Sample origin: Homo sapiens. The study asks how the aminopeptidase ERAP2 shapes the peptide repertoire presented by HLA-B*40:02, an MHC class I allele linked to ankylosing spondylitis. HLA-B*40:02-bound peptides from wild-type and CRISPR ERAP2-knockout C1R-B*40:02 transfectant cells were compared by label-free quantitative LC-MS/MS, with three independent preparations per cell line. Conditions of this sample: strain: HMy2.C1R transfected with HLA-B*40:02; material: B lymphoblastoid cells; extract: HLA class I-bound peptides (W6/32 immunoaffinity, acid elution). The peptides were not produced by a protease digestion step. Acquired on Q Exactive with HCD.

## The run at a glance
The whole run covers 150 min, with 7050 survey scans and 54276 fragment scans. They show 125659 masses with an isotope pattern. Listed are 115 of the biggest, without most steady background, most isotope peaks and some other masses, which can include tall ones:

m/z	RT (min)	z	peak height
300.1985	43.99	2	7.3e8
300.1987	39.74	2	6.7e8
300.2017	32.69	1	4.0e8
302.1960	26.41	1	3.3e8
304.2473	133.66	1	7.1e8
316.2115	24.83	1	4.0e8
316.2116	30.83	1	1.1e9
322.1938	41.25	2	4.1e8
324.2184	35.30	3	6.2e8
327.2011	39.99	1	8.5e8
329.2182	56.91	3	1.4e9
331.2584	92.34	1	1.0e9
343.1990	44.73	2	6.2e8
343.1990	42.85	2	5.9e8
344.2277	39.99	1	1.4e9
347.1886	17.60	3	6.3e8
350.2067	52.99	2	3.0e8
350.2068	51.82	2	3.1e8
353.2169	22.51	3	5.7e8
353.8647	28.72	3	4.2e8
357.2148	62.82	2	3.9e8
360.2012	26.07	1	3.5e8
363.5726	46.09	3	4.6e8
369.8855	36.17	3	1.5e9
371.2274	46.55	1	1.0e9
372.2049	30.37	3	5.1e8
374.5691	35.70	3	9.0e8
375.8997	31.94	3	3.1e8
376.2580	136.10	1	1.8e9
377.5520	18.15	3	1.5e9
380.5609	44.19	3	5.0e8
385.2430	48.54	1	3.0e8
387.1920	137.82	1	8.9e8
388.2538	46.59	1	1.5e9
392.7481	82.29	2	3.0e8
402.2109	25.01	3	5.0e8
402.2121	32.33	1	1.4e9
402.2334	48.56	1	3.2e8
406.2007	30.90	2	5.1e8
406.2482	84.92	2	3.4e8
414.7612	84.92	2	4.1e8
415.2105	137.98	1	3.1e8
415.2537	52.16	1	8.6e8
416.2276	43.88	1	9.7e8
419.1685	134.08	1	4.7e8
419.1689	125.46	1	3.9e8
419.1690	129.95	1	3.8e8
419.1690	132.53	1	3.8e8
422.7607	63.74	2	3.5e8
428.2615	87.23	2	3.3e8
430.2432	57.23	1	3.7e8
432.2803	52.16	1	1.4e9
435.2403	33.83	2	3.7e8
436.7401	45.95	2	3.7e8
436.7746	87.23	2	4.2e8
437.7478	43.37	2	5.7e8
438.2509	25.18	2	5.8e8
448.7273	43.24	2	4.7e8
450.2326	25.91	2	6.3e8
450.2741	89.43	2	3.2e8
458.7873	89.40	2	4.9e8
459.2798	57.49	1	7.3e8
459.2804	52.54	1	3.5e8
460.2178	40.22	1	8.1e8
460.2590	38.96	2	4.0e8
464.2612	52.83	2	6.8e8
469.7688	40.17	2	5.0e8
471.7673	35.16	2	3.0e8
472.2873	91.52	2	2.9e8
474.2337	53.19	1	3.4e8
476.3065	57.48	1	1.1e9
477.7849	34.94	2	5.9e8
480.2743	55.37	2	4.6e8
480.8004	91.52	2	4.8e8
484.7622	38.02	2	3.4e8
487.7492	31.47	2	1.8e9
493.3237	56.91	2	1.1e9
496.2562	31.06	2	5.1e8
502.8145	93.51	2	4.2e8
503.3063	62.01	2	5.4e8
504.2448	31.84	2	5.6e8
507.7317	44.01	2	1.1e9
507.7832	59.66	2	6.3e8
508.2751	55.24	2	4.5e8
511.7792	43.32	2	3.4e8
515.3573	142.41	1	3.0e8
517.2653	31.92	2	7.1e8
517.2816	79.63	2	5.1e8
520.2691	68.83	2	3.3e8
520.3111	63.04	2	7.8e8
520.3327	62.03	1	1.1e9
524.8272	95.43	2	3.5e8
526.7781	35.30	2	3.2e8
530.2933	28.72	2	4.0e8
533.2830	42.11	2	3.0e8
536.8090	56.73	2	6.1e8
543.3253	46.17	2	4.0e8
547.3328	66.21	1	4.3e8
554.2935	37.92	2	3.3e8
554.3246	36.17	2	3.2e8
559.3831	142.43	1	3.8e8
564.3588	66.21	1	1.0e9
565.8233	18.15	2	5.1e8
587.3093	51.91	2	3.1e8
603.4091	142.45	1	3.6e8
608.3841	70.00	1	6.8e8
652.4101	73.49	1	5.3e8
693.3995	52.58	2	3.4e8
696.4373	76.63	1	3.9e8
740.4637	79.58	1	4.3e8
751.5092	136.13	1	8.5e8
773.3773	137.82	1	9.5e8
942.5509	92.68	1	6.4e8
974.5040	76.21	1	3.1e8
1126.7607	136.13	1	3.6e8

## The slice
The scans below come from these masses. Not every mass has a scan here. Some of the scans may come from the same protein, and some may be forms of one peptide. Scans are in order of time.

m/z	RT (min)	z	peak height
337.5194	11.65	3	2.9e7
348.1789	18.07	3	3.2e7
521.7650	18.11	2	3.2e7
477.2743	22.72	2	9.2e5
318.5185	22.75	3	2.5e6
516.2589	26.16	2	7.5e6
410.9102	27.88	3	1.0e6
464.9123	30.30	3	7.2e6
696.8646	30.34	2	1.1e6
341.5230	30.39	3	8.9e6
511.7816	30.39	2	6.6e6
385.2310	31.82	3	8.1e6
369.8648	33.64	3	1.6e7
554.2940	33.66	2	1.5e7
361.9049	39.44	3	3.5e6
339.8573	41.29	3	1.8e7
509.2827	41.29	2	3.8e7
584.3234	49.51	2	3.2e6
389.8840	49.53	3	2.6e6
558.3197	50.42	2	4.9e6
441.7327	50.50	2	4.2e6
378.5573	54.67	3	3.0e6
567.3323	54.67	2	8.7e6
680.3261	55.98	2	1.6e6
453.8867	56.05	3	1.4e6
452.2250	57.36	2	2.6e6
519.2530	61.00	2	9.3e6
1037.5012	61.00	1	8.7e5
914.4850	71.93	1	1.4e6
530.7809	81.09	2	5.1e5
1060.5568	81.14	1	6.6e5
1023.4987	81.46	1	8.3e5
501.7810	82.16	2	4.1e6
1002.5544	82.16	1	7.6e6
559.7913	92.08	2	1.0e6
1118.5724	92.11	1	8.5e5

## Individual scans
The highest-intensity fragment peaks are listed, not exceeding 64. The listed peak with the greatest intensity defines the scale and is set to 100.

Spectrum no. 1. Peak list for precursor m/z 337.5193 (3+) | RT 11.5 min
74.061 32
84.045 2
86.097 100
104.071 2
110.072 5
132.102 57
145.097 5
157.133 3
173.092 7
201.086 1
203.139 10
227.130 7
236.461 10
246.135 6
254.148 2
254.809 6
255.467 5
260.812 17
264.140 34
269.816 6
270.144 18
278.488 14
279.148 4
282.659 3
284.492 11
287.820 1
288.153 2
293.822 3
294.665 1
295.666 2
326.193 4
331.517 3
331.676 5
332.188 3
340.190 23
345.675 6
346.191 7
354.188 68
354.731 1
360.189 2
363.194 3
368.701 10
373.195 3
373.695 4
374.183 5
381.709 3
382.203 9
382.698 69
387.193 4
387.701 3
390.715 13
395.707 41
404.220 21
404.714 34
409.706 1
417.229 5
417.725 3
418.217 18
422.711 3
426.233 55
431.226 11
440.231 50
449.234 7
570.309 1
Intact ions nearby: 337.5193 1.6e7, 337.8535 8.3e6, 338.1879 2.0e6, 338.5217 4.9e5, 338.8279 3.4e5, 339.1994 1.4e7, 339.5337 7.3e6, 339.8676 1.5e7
Peaks accounted for: y1 132.10 | y2 203.14 | b2 201.09 | b5 570.31 | b6^2+ 354.19 | b7^2+ 404.71 | b8^2+ 440.23 | b6-17^2+ 345.68 | b7-18^2+ 395.71 | b8-18^2+ 431.23 | a2 173.09 | precursor-18^3+ 331.52 | T immonium 74.06 | E-18 immonium 84.05 | L/I immonium 86.10 | H immonium 110.07
Rank 1: AERRGHTAL - 0.80; something else - 0.20
Protein: NF-kappa-B inhibitor beta (NFKBIB, Q15653), if the peptide is right

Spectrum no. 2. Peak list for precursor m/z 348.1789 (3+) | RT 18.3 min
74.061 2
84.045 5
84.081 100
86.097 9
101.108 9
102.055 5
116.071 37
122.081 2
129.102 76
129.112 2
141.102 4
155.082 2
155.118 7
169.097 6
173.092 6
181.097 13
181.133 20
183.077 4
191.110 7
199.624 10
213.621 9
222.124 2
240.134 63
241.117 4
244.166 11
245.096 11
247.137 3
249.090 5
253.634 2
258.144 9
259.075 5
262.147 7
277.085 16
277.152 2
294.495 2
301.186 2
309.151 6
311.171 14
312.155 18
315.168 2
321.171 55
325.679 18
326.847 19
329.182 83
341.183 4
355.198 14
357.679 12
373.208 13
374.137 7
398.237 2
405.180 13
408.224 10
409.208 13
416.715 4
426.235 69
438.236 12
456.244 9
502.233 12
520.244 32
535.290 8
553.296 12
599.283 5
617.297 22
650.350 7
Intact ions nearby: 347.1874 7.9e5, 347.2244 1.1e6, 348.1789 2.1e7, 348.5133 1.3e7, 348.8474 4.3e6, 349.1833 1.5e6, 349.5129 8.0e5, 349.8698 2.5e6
Peaks accounted for: y1 116.07 | y2 244.17 | y3 373.21 | y4 520.24 | y5 617.30 | y5^2+ 309.15 | y6^2+ 357.68 | b2 258.14 | b3 329.18 | b4 426.24 | b4^2+ 213.62 | b5^2+ 262.15 | y3-18 355.20 | y4-64 456.24 | y4-18 502.23 | y5-64 553.30 | y5-18 599.28 | y5-64^2+ 277.15 | y6-64 650.35 | y6-64^2+ 325.68 | b2-18 240.13 | b2-17 241.12 | b3-18 311.17 | b3-17 312.16 | b4-18 408.22 | b4-17 409.21 | b5-17^2+ 253.63 | a1 101.11 | a3 301.19 | a4 398.24 | precursor-64^3+ 326.85 | int(AP-28) 141.10 | int(AP) 169.10 | int(PM(+15.99)) 245.10 | int(M(+15.99)E-28) 249.09 | int(M(+15.99)E-18) 259.08 | int(M(+15.99)E) 277.09 | int(PM(+15.99)E) 374.14 | int(M(+15.99)EK) 405.18 | E-18 immonium 84.05 | K-17 immonium 84.08 | E immonium 102.06
Rank 1: KEAPPM(+15.99)EKP - 0.99
Protein: Small ribosomal subunit protein uS19 (RPS15, P62841)

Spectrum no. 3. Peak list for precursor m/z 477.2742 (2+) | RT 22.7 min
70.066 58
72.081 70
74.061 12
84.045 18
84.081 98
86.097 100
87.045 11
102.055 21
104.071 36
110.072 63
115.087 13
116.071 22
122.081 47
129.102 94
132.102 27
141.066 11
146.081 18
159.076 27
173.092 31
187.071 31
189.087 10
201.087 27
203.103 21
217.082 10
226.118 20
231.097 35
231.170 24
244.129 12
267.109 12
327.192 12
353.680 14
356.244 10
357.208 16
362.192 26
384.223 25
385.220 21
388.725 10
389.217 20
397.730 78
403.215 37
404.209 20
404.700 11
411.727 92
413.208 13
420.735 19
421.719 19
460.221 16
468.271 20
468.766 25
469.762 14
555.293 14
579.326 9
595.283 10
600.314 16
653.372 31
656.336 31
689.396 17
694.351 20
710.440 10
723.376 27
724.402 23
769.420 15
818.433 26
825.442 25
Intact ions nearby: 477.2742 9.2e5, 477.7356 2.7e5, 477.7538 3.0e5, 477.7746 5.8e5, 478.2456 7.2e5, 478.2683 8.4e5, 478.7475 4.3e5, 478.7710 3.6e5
Peaks accounted for: y1 132.10 | y2 231.17 | y7 825.44 | b2 244.13 | b6 723.38 | b6^2+ 362.19 | b7^2+ 411.73 | b2-18 226.12 | b6-17^2+ 353.68 | b7-17^2+ 403.22 | precursor-18^2+ 468.27 | V immonium 72.08 | K-17 immonium 84.08 | L/I immonium 86.10 | H immonium 110.07
Rank 1: KDKVDHVI - 0.90
Protein: Cullin-4A (CUL4A, Q13619)

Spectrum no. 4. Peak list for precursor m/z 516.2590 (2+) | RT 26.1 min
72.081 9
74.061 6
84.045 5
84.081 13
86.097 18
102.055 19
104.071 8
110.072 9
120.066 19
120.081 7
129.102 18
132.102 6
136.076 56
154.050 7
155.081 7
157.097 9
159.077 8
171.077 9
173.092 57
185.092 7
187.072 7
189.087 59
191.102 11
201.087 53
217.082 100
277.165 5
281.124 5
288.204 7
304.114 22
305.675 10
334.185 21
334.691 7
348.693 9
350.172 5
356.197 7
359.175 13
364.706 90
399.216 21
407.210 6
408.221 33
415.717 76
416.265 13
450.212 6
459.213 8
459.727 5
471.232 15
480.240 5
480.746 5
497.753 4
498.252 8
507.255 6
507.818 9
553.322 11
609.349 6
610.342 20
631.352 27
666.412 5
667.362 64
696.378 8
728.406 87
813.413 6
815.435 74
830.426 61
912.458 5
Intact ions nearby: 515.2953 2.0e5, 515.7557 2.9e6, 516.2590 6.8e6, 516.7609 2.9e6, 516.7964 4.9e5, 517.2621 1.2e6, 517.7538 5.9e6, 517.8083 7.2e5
Peaks accounted for: y1 120.07 | y2 191.10 | y6 631.35 | y7 728.41 | y7^2+ 364.71 | y8 815.44 | y8^2+ 408.22 | b2 217.08 | b3 304.11 | b9 912.46 | y1-18 102.06 | y2-18 173.09 | y7-17^2+ 356.20 | y8-18^2+ 399.22 | a2 189.09 | precursor-18^2+ 507.26 | int(SP-28) 157.10 | int(SP) 185.09 | int(PNGRIA) 609.35 | T immonium 74.06 | E-18 immonium 84.05 | L/I immonium 86.10
Rank 1: SESPNGRIAT - 0.98
Protein: Lipid droplet-associated hydrolase (LDAH, Q9H6V9)

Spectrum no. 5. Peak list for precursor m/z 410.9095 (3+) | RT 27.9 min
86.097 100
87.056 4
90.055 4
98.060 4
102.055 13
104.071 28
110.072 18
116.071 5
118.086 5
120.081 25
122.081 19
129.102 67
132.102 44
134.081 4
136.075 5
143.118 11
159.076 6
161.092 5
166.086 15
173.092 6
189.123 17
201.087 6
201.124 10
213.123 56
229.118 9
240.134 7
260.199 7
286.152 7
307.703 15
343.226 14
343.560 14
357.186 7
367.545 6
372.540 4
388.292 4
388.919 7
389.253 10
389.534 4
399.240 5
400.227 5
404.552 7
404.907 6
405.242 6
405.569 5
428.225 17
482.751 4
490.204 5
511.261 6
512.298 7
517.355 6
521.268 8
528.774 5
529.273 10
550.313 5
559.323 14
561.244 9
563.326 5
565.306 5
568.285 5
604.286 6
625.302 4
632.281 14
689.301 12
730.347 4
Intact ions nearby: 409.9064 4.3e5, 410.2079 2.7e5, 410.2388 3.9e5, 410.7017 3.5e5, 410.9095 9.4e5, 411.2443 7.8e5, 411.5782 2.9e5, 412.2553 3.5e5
Peaks accounted for: y1 132.10 | y2 260.20 | y3 388.29 | b2 286.15 | b3 357.19 | b4 428.23 | b5 529.27 | b7 730.35 | b10^2+ 550.31 | b5-18 511.26 | precursor-18^3+ 404.91 | L/I immonium 86.10 | N immonium 87.06 | E immonium 102.06 | precursor-18^3+ iso1 405.24
Rank 1: REAATSNLKKL - 0.99
Protein: Serine/threonine-protein phosphatase 2A 65 kDa regulatory subunit A alpha isoform (PPP2R1A, P30153)

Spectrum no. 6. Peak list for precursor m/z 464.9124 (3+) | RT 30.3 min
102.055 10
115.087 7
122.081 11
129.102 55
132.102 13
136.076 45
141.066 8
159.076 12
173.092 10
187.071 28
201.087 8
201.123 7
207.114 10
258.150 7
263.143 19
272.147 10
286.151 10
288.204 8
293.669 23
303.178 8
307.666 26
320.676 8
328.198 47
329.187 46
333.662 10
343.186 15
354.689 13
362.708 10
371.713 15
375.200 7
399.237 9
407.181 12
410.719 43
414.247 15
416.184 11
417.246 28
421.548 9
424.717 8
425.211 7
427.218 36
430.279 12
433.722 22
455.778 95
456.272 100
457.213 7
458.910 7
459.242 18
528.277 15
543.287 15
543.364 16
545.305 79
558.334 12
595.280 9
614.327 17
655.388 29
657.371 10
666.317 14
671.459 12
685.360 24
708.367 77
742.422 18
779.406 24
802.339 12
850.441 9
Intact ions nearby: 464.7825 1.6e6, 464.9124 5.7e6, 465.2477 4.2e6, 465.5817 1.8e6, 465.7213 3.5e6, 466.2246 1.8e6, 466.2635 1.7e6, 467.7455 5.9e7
Peaks accounted for: y1 132.10 | y2 288.20 | y3 417.25 | y4 545.31 | y5 708.37 | y5^2+ 354.69 | y6 779.41 | y7 850.44 | b2 286.15 | b3 414.25 | b4 543.29 | b4^2+ 272.15 | b5 614.33 | b5^2+ 307.67 | b6 685.36 | b6^2+ 343.19 | b7^2+ 424.72 | y3-18 399.24 | y4-17 528.28 | b4-18^2+ 263.14 | a6 657.37 | precursor-18^3+ 458.91 | precursor-17^3+ 459.24 | E immonium 102.06 | Y immonium 136.08
Rank 1: REKEAAYQERL - 0.99
Protein: RNA-binding protein 25 (RBM25, P49756)

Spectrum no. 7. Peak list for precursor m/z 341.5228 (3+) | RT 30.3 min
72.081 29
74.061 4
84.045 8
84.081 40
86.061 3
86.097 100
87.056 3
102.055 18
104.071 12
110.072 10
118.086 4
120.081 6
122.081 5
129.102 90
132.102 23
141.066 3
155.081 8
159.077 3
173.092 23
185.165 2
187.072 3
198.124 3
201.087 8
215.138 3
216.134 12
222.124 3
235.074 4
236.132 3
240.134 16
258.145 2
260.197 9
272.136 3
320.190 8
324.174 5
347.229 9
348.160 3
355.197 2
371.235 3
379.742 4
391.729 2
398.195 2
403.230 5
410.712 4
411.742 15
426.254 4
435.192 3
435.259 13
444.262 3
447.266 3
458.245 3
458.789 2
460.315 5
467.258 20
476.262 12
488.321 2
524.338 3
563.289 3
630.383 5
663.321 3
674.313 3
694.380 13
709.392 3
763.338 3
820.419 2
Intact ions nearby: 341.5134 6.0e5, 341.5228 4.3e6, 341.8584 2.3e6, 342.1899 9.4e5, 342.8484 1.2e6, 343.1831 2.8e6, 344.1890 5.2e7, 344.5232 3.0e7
Peaks accounted for: y1 132.10 | y2 260.20 | y3 347.23 | y4 460.32 | y6 694.38 | y7^2+ 411.74 | y8^2+ 476.26 | b2 201.09 | y6-64 630.38 | y7-64^2+ 379.74 | y7-17^2+ 403.23 | y8-64^2+ 444.26 | y8-18^2+ 467.26 | a2 173.09 | precursor-64^3+ 320.19 | int(SM(+15.99)L) 348.16 | int(SM(+15.99)LS) 435.19 | E-18 immonium 84.05 | K-17 immonium 84.08 | L/I immonium 86.10 | E immonium 102.06
Rank 1: AEKSM(+15.99)LSKL - 0.99
Protein: Cullin-4A (CUL4A, Q13619) (or a close relative)

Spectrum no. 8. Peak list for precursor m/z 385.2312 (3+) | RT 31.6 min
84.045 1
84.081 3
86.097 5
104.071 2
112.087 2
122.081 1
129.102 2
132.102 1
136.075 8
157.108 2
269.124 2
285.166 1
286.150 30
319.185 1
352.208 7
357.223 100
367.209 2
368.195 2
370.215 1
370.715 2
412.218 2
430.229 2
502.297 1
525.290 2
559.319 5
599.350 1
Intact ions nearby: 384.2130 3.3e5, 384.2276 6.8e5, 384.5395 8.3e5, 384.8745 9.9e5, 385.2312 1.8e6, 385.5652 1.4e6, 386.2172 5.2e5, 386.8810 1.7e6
Peaks accounted for: y4 502.30 | y5 599.35 | b2 286.15 | b2-17 269.12 | E-18 immonium 84.05 | L/I immonium 86.10 | R-17 immonium 112.09
Rank 1: RERIPERVV - 0.90
Protein: Catalase (CAT, P04040)

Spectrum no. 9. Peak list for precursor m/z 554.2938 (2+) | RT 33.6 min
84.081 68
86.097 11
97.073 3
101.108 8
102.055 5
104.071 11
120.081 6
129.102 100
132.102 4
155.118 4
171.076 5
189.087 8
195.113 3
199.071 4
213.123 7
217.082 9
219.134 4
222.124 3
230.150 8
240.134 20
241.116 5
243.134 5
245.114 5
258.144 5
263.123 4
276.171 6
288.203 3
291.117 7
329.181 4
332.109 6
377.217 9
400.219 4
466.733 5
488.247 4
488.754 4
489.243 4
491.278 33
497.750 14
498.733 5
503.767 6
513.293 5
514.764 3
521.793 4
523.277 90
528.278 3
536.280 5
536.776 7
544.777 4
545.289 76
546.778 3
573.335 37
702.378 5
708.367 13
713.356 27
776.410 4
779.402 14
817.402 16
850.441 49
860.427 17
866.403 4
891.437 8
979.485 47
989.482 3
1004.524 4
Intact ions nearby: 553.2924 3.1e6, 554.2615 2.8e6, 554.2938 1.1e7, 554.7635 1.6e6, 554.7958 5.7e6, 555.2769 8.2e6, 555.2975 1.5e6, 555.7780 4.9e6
Against scan 6, this peptide measures about 285.14 Da lighter. The peaks in common include that scan's y1, y2, y5, y6 and y7. Shifted by that mass: scan 6's b4 to 258.14 (b2 here), b5 to 329.18 (b3 here), b6 to 400.22 (b4 here).
Peaks accounted for: y1 132.10 | y2 288.20 | y5 708.37 | y6 779.40 | y7 850.44 | y8 979.49 | b2 258.14 | b3 329.18 | b4 400.22 | y4-17 528.28 | b2-18 240.13 | b2-17 241.12 | a1 101.11 | a2 230.15 | precursor-18^2+ 545.29 | K-17 immonium 84.08 | L/I immonium 86.10 | E immonium 102.06
Rank 1: KEAAYQERL - 0.99
Protein: RNA-binding protein 25 (RBM25, P49756)

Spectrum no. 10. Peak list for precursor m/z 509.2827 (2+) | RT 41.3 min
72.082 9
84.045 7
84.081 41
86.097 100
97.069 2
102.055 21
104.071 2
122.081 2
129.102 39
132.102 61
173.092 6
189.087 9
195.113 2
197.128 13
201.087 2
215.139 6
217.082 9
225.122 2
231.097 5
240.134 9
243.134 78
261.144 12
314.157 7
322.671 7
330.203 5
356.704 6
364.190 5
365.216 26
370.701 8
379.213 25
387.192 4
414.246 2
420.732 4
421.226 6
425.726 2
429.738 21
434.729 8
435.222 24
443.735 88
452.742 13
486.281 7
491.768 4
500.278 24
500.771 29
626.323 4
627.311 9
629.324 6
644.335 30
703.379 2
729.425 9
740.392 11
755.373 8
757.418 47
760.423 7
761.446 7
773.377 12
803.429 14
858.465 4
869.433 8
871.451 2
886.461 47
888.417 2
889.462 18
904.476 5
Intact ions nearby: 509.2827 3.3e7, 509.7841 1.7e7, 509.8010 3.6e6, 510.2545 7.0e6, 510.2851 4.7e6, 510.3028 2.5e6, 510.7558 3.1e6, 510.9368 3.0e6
Peaks accounted for: y1 132.10 | y2 261.14 | y6 760.42 | y7 889.46 | b3 414.25 | b5 644.34 | b5^2+ 322.67 | b6 757.42 | b6^2+ 379.21 | b7 886.46 | b7^2+ 443.74 | y2-18 243.13 | y7-18 871.45 | b2-18 240.13 | b5-18 626.32 | b5-17 627.31 | b5-17^2+ 314.16 | b6-17 740.39 | b6-17^2+ 370.70 | b7-17 869.43 | b7-18^2+ 434.73 | b7-17^2+ 435.22 | a6 729.43 | a7 858.47 | precursor-18^2+ 500.28 | precursor-17^2+ 500.77 | int(TE) 231.10 | E-18 immonium 84.05 | K-17 immonium 84.08 | L/I immonium 86.10 | E immonium 102.06
Rank 1: KERTEIEL - 0.98
Protein: Formin-binding protein 1 (FNBP1, Q96RU3)

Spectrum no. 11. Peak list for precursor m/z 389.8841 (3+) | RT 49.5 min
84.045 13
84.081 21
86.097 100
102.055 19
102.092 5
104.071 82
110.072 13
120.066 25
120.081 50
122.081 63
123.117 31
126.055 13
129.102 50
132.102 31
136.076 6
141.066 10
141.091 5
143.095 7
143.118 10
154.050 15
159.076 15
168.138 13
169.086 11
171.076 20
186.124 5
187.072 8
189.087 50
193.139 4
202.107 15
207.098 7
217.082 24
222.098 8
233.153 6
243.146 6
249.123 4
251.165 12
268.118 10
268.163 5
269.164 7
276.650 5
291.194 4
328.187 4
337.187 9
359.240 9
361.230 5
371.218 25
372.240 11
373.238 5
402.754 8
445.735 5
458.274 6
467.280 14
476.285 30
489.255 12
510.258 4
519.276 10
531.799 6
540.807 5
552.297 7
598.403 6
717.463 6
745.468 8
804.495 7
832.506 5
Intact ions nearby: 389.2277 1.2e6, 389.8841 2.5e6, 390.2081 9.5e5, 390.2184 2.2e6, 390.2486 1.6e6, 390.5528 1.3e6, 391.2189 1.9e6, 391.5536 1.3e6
Peaks accounted for: y1 120.07 | y2 207.10 | y6 717.46 | y6^2+ 359.24 | y7 804.50 | y7^2+ 402.75 | y8^2+ 476.29 | y9^2+ 540.81 | b2 217.08 | y1-18 102.06 | y8-18^2+ 467.28 | y9-18^2+ 531.80 | a2 189.09 | E-18 immonium 84.05 | K-17 immonium 84.08 | L/I immonium 86.10 | F immonium 120.08
Rank 1: SEFSKRLLST - 0.99
Protein: Exocyst complex component 7 (EXOC7, Q9UPT5)

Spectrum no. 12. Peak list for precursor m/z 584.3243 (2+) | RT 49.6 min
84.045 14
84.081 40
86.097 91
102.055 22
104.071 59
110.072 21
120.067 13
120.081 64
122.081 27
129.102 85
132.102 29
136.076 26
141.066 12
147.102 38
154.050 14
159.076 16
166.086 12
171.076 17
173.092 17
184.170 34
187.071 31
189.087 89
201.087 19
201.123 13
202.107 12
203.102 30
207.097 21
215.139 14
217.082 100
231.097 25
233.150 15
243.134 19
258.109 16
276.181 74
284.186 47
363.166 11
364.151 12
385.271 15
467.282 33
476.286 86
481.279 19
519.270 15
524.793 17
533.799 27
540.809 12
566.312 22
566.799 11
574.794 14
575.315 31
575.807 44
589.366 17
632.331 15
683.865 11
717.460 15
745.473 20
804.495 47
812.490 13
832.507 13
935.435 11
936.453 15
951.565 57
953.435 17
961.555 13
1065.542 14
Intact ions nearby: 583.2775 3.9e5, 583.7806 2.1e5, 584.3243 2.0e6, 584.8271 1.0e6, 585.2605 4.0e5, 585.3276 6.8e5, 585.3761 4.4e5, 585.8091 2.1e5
The same neutral mass as scan 11, in a different charge state and at about the same time. The peaks in common include that scan's b2, y1, y2, y6, y7, y8^2+ and y9^2+.
Peaks accounted for: y1 120.07 | y2 207.10 | y5 589.37 | y6 717.46 | y7 804.50 | y8 951.57 | y8^2+ 476.29 | y9^2+ 540.81 | b2 217.08 | b3 364.15 | b8 961.56 | b8^2+ 481.28 | b9^2+ 524.79 | y1-18 102.06 | y8-18^2+ 467.28 | a2 189.09 | precursor-18^2+ 575.32 | precursor-17^2+ 575.81 | int(LS) 201.12 | E-18 immonium 84.05 | K-17 immonium 84.08 | L/I immonium 86.10 | F immonium 120.08
Rank 1: SEFSKRLLST - 0.99
Protein: Exocyst complex component 7 (EXOC7, Q9UPT5)

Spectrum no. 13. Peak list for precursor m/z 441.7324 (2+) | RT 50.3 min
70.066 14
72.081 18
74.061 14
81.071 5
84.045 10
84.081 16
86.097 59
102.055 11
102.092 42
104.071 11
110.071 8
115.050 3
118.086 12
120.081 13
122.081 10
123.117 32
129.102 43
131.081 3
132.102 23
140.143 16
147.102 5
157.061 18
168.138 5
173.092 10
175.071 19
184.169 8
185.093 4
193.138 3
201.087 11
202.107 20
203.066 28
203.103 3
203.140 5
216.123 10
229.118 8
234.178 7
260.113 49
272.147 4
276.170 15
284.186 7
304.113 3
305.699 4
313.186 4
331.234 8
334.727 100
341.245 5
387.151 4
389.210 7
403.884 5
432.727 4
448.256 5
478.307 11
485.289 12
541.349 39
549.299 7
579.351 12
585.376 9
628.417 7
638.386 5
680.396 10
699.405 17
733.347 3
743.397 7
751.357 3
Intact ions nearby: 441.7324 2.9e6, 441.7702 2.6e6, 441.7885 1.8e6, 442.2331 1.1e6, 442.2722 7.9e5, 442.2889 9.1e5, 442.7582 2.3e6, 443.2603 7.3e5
Peaks accounted for: y1 132.10 | y2 203.14 | y3 331.23 | y4 478.31 | y5 579.35 | y6 680.40 | b2 203.07 | b3 304.11 | b7 751.36 | y7-18^2+ 389.21 | b4-18 387.15 | b7-18 733.35 | a2 175.07 | precursor-18^2+ 432.73 | int(TFKA) 448.26 | T immonium 74.06 | K-17 immonium 84.08 | L/I immonium 86.10 | F immonium 120.08
Rank 1: SDTTFKAL - 0.99
Protein: F-actin-capping protein subunit alpha-1 (CAPZA1, P52907) (or a close relative)

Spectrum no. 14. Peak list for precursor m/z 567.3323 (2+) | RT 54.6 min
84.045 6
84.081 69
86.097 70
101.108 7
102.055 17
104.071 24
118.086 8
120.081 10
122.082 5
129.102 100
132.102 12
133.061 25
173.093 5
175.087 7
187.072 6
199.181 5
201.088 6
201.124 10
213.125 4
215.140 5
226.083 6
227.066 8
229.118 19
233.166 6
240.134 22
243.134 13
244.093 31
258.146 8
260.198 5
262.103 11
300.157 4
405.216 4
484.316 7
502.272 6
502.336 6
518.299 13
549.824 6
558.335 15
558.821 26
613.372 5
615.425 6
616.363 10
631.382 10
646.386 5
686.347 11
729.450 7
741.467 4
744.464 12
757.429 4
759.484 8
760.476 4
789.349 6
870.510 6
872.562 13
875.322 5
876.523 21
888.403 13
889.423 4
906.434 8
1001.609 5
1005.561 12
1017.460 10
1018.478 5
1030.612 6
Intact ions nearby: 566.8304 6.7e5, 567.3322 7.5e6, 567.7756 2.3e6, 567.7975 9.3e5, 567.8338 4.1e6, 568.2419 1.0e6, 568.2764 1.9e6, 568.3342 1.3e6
Peaks accounted for: y1 133.06 | y2 262.10 | y5 616.36 | y6 729.45 | y7 876.52 | y8 1005.56 | b2 258.15 | b3 405.22 | b4 518.30 | b5 646.39 | b6 759.48 | b7 872.56 | b8 1001.61 | y2-18 244.09 | b2-18 240.13 | b6-18 741.47 | a1 101.11 | precursor-18^2+ 558.34 | precursor-17^2+ 558.82 | int(IE-28) 215.14 | int(IE) 243.13 | int(KIIE) 484.32 | int(FIKI) 502.34 | E-18 immonium 84.05 | K-17 immonium 84.08 | L/I immonium 86.10 | E immonium 102.06 | F immonium 120.08
Rank 1: KEFIKIIEN - 0.99
Protein: F-actin-capping protein subunit alpha-1 (CAPZA1, P52907)

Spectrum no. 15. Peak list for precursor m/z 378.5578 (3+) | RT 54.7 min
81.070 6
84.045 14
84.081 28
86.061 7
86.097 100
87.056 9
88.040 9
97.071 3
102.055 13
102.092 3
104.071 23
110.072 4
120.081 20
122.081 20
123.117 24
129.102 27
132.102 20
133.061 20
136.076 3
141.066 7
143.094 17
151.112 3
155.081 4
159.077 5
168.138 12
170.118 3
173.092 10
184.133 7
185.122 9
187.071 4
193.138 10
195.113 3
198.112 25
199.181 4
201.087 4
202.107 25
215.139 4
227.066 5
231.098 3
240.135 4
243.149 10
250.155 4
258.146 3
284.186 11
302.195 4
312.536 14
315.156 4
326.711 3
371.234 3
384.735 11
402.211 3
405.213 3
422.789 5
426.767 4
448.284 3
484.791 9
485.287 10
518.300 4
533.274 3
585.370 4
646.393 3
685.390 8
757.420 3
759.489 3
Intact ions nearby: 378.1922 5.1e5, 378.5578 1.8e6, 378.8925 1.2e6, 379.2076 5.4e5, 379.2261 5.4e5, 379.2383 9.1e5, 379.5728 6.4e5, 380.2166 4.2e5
The same neutral mass as scan 14, in a different charge state and at about the same time. Shared peaks include that scan's b2, b3, b4, b5 and y1.
Peaks accounted for: y1 133.06 | b2 258.15 | b3 405.21 | b4 518.30 | b5 646.39 | b2-18 240.14 | b6-18^2+ 371.23 | E-18 immonium 84.05 | K-17 immonium 84.08 | L/I immonium 86.10 | N immonium 87.06 | E immonium 102.06 | F immonium 120.08
Rank 1: KEFIKIIEN - 0.99
Protein: F-actin-capping protein subunit alpha-1 (CAPZA1, P52907)

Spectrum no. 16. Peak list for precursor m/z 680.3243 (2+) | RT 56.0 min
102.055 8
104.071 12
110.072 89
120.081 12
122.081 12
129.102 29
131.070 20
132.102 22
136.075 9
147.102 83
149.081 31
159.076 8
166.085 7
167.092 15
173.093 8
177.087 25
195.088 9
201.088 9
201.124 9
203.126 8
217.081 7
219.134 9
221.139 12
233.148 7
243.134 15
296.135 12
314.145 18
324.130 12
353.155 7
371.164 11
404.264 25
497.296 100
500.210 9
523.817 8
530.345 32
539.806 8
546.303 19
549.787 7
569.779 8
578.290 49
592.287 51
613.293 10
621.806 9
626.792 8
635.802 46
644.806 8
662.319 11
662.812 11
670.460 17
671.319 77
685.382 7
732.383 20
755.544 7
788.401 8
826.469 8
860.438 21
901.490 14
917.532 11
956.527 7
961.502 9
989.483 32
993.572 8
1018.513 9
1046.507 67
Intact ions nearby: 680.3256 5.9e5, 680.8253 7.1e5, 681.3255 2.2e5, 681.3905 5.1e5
Peaks accounted for: y2 177.09 | y3 314.15 | y4 371.16 | y5 500.21 | b4 546.30 | b5 732.38 | b6 860.44 | b7 989.48 | b8 1046.51 | b9^2+ 592.29 | b10^2+ 635.80 | y2-18 159.08 | y3-18 296.14 | y4-18 353.16 | b10-18^2+ 626.79 | a8 1018.51 | precursor-18^2+ 671.32 | int(GH-28) 167.09 | int(GH) 195.09 | int(EGH) 324.13 | E immonium 102.06 | H immonium 110.07 | F immonium 120.08
Rank 1: REFLWQEGHSA - 0.99
Protein: Bifunctional glutamate/proline--tRNA ligase (EPRS1, P07814)

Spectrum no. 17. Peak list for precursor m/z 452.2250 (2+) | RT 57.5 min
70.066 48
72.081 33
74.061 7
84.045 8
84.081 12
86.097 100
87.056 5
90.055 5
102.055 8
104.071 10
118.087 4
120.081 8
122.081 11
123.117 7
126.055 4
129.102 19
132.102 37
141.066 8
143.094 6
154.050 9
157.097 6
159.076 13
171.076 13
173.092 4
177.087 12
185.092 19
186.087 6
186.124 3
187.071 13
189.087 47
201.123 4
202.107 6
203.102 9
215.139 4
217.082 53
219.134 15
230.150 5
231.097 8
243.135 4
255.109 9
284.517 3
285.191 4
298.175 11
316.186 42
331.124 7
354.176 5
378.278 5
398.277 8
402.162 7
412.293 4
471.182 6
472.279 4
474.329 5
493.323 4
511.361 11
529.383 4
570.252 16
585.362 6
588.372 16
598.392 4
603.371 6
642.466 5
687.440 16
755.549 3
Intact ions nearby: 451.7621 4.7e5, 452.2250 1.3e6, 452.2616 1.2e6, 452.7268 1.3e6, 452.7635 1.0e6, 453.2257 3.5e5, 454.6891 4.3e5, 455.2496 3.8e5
Peaks accounted for: y1 132.10 | y2 219.13 | y3 316.19 | b2 217.08 | b3 331.12 | b4 402.16 | y2-18 201.12 | y3-18 298.18 | b5-18 471.18 | b6-18 570.25 | a2 189.09 | int(AS-18) 141.07 | int(PS-28) 157.10 | int(AS) 159.08 | int(PS) 185.09 | int(NA) 186.09 | P immonium 70.07 | V immonium 72.08 | E-18 immonium 84.05 | L/I immonium 86.10 | N immonium 87.06 | E immonium 102.06
Rank 1: SENASVPSL - 0.99
Protein: Histone acetyltransferase p300 (EP300, Q09472)

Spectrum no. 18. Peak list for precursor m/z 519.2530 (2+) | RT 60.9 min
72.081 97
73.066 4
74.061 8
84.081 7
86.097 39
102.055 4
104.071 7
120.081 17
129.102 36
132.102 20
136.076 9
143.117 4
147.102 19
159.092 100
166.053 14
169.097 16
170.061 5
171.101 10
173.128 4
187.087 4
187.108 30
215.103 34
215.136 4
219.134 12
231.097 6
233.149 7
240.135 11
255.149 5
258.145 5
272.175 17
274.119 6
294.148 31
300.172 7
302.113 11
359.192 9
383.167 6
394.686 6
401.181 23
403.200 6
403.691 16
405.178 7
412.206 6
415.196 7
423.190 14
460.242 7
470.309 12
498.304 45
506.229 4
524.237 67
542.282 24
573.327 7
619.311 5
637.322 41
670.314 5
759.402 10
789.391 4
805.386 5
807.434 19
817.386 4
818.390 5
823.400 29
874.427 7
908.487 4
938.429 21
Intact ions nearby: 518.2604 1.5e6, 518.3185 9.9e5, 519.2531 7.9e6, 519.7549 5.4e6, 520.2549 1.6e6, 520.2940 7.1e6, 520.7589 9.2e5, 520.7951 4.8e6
Peaks accounted for: y1 166.05 | y2 294.15 | y3 423.19 | y4 524.24 | y5 637.32 | y6 823.40 | y6^2+ 412.21 | y7 938.43 | b2 215.10 | b3 401.18 | y3-64 359.19 | y3-18 405.18 | y4-64 460.24 | y4-18 506.23 | y5-64 573.33 | y5-18 619.31 | y6-64 759.40 | y6-18 805.39 | y6-18^2+ 403.20 | y6-17^2+ 403.69 | y7-64 874.43 | b3-18 383.17 | a2 187.11 | int(TE) 231.10 | int(EK-18) 240.14 | int(EK) 258.15 | int(WL-28) 272.18 | int(DW-28) 274.12 | int(WL) 300.17 | int(DW) 302.11 | int(DWL) 415.20 | V immonium 72.08 | T immonium 74.06 | K-17 immonium 84.08 | L/I immonium 86.10 | E immonium 102.06 | W immonium 159.09
Rank 1: VDWLTEKM(+15.99) - 0.99
Protein: Eukaryotic initiation factor 4A-I (EIF4A1, P60842) (or a close relative)

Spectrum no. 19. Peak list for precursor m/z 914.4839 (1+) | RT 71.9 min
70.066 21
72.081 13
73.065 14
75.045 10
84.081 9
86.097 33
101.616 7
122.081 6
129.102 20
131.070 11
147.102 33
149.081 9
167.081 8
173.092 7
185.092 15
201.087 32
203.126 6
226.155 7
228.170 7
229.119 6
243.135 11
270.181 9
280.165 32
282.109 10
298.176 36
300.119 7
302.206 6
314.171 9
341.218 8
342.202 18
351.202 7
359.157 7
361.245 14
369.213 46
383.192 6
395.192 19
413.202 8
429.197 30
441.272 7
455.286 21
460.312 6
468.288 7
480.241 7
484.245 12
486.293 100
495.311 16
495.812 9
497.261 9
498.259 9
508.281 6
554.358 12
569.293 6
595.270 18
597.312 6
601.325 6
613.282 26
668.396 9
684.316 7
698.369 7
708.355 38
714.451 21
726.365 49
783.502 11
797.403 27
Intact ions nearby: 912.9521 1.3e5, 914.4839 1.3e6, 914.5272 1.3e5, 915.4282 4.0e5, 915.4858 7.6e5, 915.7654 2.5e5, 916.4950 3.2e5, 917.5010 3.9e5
Peaks accounted for: y3 302.21 | y5 486.29 | y6 601.33 | b2 201.09 | b3 314.17 | b4 429.20 | b6 613.28 | b7 726.37 | b8 797.40 | b6-18 595.27 | b7-18 708.36 | a2 173.09 | a7 698.37 | int(PS-18) 167.08 | int(PS) 185.09 | int(LD) 229.12 | int(EL) 243.14 | int(PSI-18) 280.17 | int(DPS-18) 282.11 | int(PSI) 298.18 | int(DPS) 300.12 | int(PSIA) 369.21 | int(LDPS) 413.20 | P immonium 70.07 | V immonium 72.08 | L/I immonium 86.10
Rank 1: AELDPSIAV - 0.99
Protein: Cysteine protease ATG4B (ATG4B, Q9Y4P1)

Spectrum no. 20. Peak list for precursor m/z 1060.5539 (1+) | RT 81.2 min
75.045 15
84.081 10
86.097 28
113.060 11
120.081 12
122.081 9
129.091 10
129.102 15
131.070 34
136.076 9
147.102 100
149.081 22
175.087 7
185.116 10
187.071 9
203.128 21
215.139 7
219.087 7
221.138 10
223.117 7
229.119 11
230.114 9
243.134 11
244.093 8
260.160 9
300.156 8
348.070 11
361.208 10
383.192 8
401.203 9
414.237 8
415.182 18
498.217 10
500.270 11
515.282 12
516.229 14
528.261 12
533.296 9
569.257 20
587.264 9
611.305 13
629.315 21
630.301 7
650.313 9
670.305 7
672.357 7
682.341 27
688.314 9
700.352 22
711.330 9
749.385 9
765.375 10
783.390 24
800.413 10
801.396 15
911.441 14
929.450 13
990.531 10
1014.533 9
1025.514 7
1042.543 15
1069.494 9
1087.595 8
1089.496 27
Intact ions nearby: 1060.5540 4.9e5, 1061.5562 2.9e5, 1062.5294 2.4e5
Peaks accounted for: y2 260.16 | y3 361.21 | y5 533.30 | b2 187.07 | b3 300.16 | b4 415.18 | b5 528.26 | b6 629.32 | b7 700.35 | b8 801.40 | b9 929.45 | y4-18 414.24 | y5-18 515.28 | b6-18 611.31 | b7-18 682.34 | b8-18 783.39 | b9-18 911.44 | a5 500.27 | a7 672.36 | precursor-18 1042.54 | int(DLTA) 401.20 | L/I immonium 86.10
Rank 1: GELDLTATQL - 0.99
Protein: Transcription factor Sp1 (SP1, P08047)

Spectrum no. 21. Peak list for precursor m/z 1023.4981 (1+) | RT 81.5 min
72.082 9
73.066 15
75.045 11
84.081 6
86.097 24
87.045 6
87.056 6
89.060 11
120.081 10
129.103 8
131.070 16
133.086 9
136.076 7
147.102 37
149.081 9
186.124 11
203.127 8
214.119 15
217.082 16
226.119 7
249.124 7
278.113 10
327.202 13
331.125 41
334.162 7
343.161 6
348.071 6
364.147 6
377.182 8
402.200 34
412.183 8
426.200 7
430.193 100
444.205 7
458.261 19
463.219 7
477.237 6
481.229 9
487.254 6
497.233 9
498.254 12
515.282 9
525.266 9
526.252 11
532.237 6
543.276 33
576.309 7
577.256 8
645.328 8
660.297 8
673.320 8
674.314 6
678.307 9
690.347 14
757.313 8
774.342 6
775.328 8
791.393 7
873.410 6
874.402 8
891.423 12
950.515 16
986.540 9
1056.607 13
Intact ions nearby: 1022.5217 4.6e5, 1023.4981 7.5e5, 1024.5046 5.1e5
Peaks accounted for: y3 334.16 | y4 481.23 | b2 217.08 | b3 331.13 | b4 430.19 | b5 543.28 | b6 690.35 | b7 791.39 | y4-18 463.22 | b4-18 412.18 | b5-18 525.27 | b5-17 526.25 | b6-17 673.32 | a4 402.20 | a5 515.28 | int(NV-28) 186.12 | int(NV) 214.12 | int(FT) 249.12 | int(NVI) 327.20 | int(ENV) 343.16 | int(IFTD) 477.24 | V immonium 72.08 | L/I immonium 86.10 | N immonium 87.06 | F immonium 120.08
Rank 1: SENVIFTDV - 0.99
Protein: Bifunctional glutamate/proline--tRNA ligase (EPRS1, P07814)

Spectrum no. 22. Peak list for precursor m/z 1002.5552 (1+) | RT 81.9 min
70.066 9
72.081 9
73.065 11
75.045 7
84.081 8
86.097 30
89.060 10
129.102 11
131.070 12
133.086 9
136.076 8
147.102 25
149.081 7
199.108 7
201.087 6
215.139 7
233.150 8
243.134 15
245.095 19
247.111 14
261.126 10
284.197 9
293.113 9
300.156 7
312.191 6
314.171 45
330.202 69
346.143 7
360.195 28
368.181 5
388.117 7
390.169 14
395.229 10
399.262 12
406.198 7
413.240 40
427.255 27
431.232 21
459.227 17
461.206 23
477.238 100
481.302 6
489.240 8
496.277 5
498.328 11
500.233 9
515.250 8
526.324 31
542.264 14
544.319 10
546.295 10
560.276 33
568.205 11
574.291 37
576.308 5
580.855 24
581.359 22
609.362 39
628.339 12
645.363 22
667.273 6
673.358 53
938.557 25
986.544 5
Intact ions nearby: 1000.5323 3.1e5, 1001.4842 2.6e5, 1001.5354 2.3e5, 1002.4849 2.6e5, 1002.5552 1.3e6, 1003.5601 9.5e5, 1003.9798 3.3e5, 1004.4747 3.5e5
Peaks accounted for: y2 233.15 | y3 330.20 | y4 477.24 | y5 576.31 | b2 243.13 | b3 314.17 | b4 427.26 | b5 526.32 | b6 673.36 | y3-18 312.19 | y4-64 413.24 | y4-18 459.23 | b6-64 609.36 | a2 215.14 | a4 399.26 | a5 498.33 | a6 645.36 | precursor-64 938.56 | int(ALV) 284.20 | int(M(+15.99)PT) 346.14 | int(LVM(+15.99)) 360.20 | int(ALVM(+15.99)) 431.23 | P immonium 70.07 | V immonium 72.08 | L/I immonium 86.10
Rank 1: LEALVM(+15.99)PTL - 0.99
Protein: Serine/threonine-protein phosphatase 2A 65 kDa regulatory subunit A alpha isoform (PPP2R1A, P30153)

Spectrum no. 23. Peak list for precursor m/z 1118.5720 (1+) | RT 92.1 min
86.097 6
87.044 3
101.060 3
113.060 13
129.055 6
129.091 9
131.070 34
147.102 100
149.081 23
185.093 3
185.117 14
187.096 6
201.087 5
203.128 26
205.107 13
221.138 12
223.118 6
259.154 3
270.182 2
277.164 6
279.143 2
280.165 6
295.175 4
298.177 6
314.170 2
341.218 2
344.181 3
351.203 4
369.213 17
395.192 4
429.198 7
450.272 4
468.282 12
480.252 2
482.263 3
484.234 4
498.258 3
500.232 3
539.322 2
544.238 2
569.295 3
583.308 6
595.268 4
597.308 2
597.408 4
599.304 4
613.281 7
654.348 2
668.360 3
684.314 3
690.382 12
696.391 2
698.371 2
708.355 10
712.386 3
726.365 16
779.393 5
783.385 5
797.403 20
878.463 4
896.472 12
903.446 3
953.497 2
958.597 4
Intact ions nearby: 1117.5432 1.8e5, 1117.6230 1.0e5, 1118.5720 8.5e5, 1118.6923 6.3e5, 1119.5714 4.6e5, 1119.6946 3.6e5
Relative to scan 19, this peptide measures about 204.09 Da heavier. Recurring here: scan 19's b2, b3, b4, b6, b7 and b8. Shifted by that mass: scan 19's y5 to 690.38 (y7 here).
Peaks accounted for: y7 690.38 | b2 201.09 | b3 314.17 | b4 429.20 | b6 613.28 | b7 726.37 | b8 797.40 | b9 896.47 | b10 953.50 | b6-18 595.27 | b7-18 708.36 | b8-18 779.39 | b9-18 878.46 | a7 698.37 | int(PSI-18) 280.17 | int(PSI) 298.18 | int(IAVG) 341.22 | int(PSIA) 369.21 | int(PSIAV) 468.28 | L/I immonium 86.10
Rank 1: AELDPSIAVGF - 0.99
Protein: Cysteine protease ATG4B (ATG4B, Q9Y4P1)

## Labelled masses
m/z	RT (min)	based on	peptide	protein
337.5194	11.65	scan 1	AERRGHTAL (uncertain)	NFKBIB, if the peptide is right
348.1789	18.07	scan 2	KEAPPM(+15.99)EKP	RPS15
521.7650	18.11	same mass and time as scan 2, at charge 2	KEAPPM(+15.99)EKP	RPS15
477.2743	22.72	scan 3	KDKVDHVI	CUL4A
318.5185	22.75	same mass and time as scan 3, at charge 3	KDKVDHVI	CUL4A
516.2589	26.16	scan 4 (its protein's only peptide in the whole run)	SESPNGRIAT	LDAH (rests on one peptide)
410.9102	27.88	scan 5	REAATSNLKKL	PPP2R1A
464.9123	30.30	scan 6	REKEAAYQERL	RBM25
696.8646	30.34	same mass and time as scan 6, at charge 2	REKEAAYQERL	RBM25
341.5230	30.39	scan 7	AEKSM(+15.99)LSKL	CUL4A (or a close relative)
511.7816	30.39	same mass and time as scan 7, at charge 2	AEKSM(+15.99)LSKL	CUL4A (or a close relative)
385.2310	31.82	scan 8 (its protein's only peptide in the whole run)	RERIPERVV	CAT (rests on one peptide)
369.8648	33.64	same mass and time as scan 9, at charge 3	KEAAYQERL	RBM25
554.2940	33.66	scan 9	KEAAYQERL	RBM25
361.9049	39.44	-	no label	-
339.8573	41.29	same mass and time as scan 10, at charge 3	KERTEIEL	FNBP1
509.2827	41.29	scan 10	KERTEIEL	FNBP1
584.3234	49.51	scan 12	SEFSKRLLST	EXOC7
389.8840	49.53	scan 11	SEFSKRLLST	EXOC7
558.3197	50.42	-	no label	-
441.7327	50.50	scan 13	SDTTFKAL	CAPZA1 (or a close relative)
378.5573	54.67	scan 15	KEFIKIIEN	CAPZA1
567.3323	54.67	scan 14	KEFIKIIEN	CAPZA1
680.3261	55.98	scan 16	REFLWQEGHSA	EPRS1
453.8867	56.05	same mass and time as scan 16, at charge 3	REFLWQEGHSA	EPRS1
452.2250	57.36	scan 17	SENASVPSL	EP300
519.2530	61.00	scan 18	VDWLTEKM(+15.99)	EIF4A1 (or a close relative)
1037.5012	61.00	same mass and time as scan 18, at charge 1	VDWLTEKM(+15.99)	EIF4A1 (or a close relative)
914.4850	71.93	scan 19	AELDPSIAV	ATG4B
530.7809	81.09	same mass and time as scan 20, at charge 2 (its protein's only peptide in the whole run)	GELDLTATQL	SP1 (rests on one peptide)
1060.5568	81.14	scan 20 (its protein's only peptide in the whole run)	GELDLTATQL	SP1 (rests on one peptide)
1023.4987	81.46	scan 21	SENVIFTDV	EPRS1
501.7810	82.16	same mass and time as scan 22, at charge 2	LEALVM(+15.99)PTL	PPP2R1A
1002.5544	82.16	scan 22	LEALVM(+15.99)PTL	PPP2R1A
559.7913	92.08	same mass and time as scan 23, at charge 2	AELDPSIAVGF	ATG4B
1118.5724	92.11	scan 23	AELDPSIAVGF	ATG4B

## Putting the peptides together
- Scans 3 and 7: 2 peptides of Cullin-4A (CUL4A, Q13619). These scans cover residues 369-376 and 471-479 of its 759 residues. 1 of the peptides could also come from a close relative.
- Scans 5 and 22: 2 peptides of Serine/threonine-protein phosphatase 2A 65 kDa regulatory subunit A alpha isoform (PPP2R1A, P30153). These scans cover residues 240-248 and 459-469 of its 589 residues.
- Scans 6 and 9: 2 peptides of RNA-binding protein 25 (RBM25, P49756). These scans cover residues 451-461 of its 843 residues.
- Scans 13, 14 and 15: 2 peptides of F-actin-capping protein subunit alpha-1 (CAPZA1, P52907). These scans cover residues 226-234 and 251-258 of its 286 residues. 1 of the peptides could also come from a close relative.
- Scans 16 and 21: 2 peptides of Bifunctional glutamate/proline--tRNA ligase (EPRS1, P07814). These scans cover residues 43-51 and 1165-1175 of its 1512 residues.
- Scans 19 and 23: 2 peptides of Cysteine protease ATG4B (ATG4B, Q9Y4P1). These scans cover residues 311-321 of its 393 residues.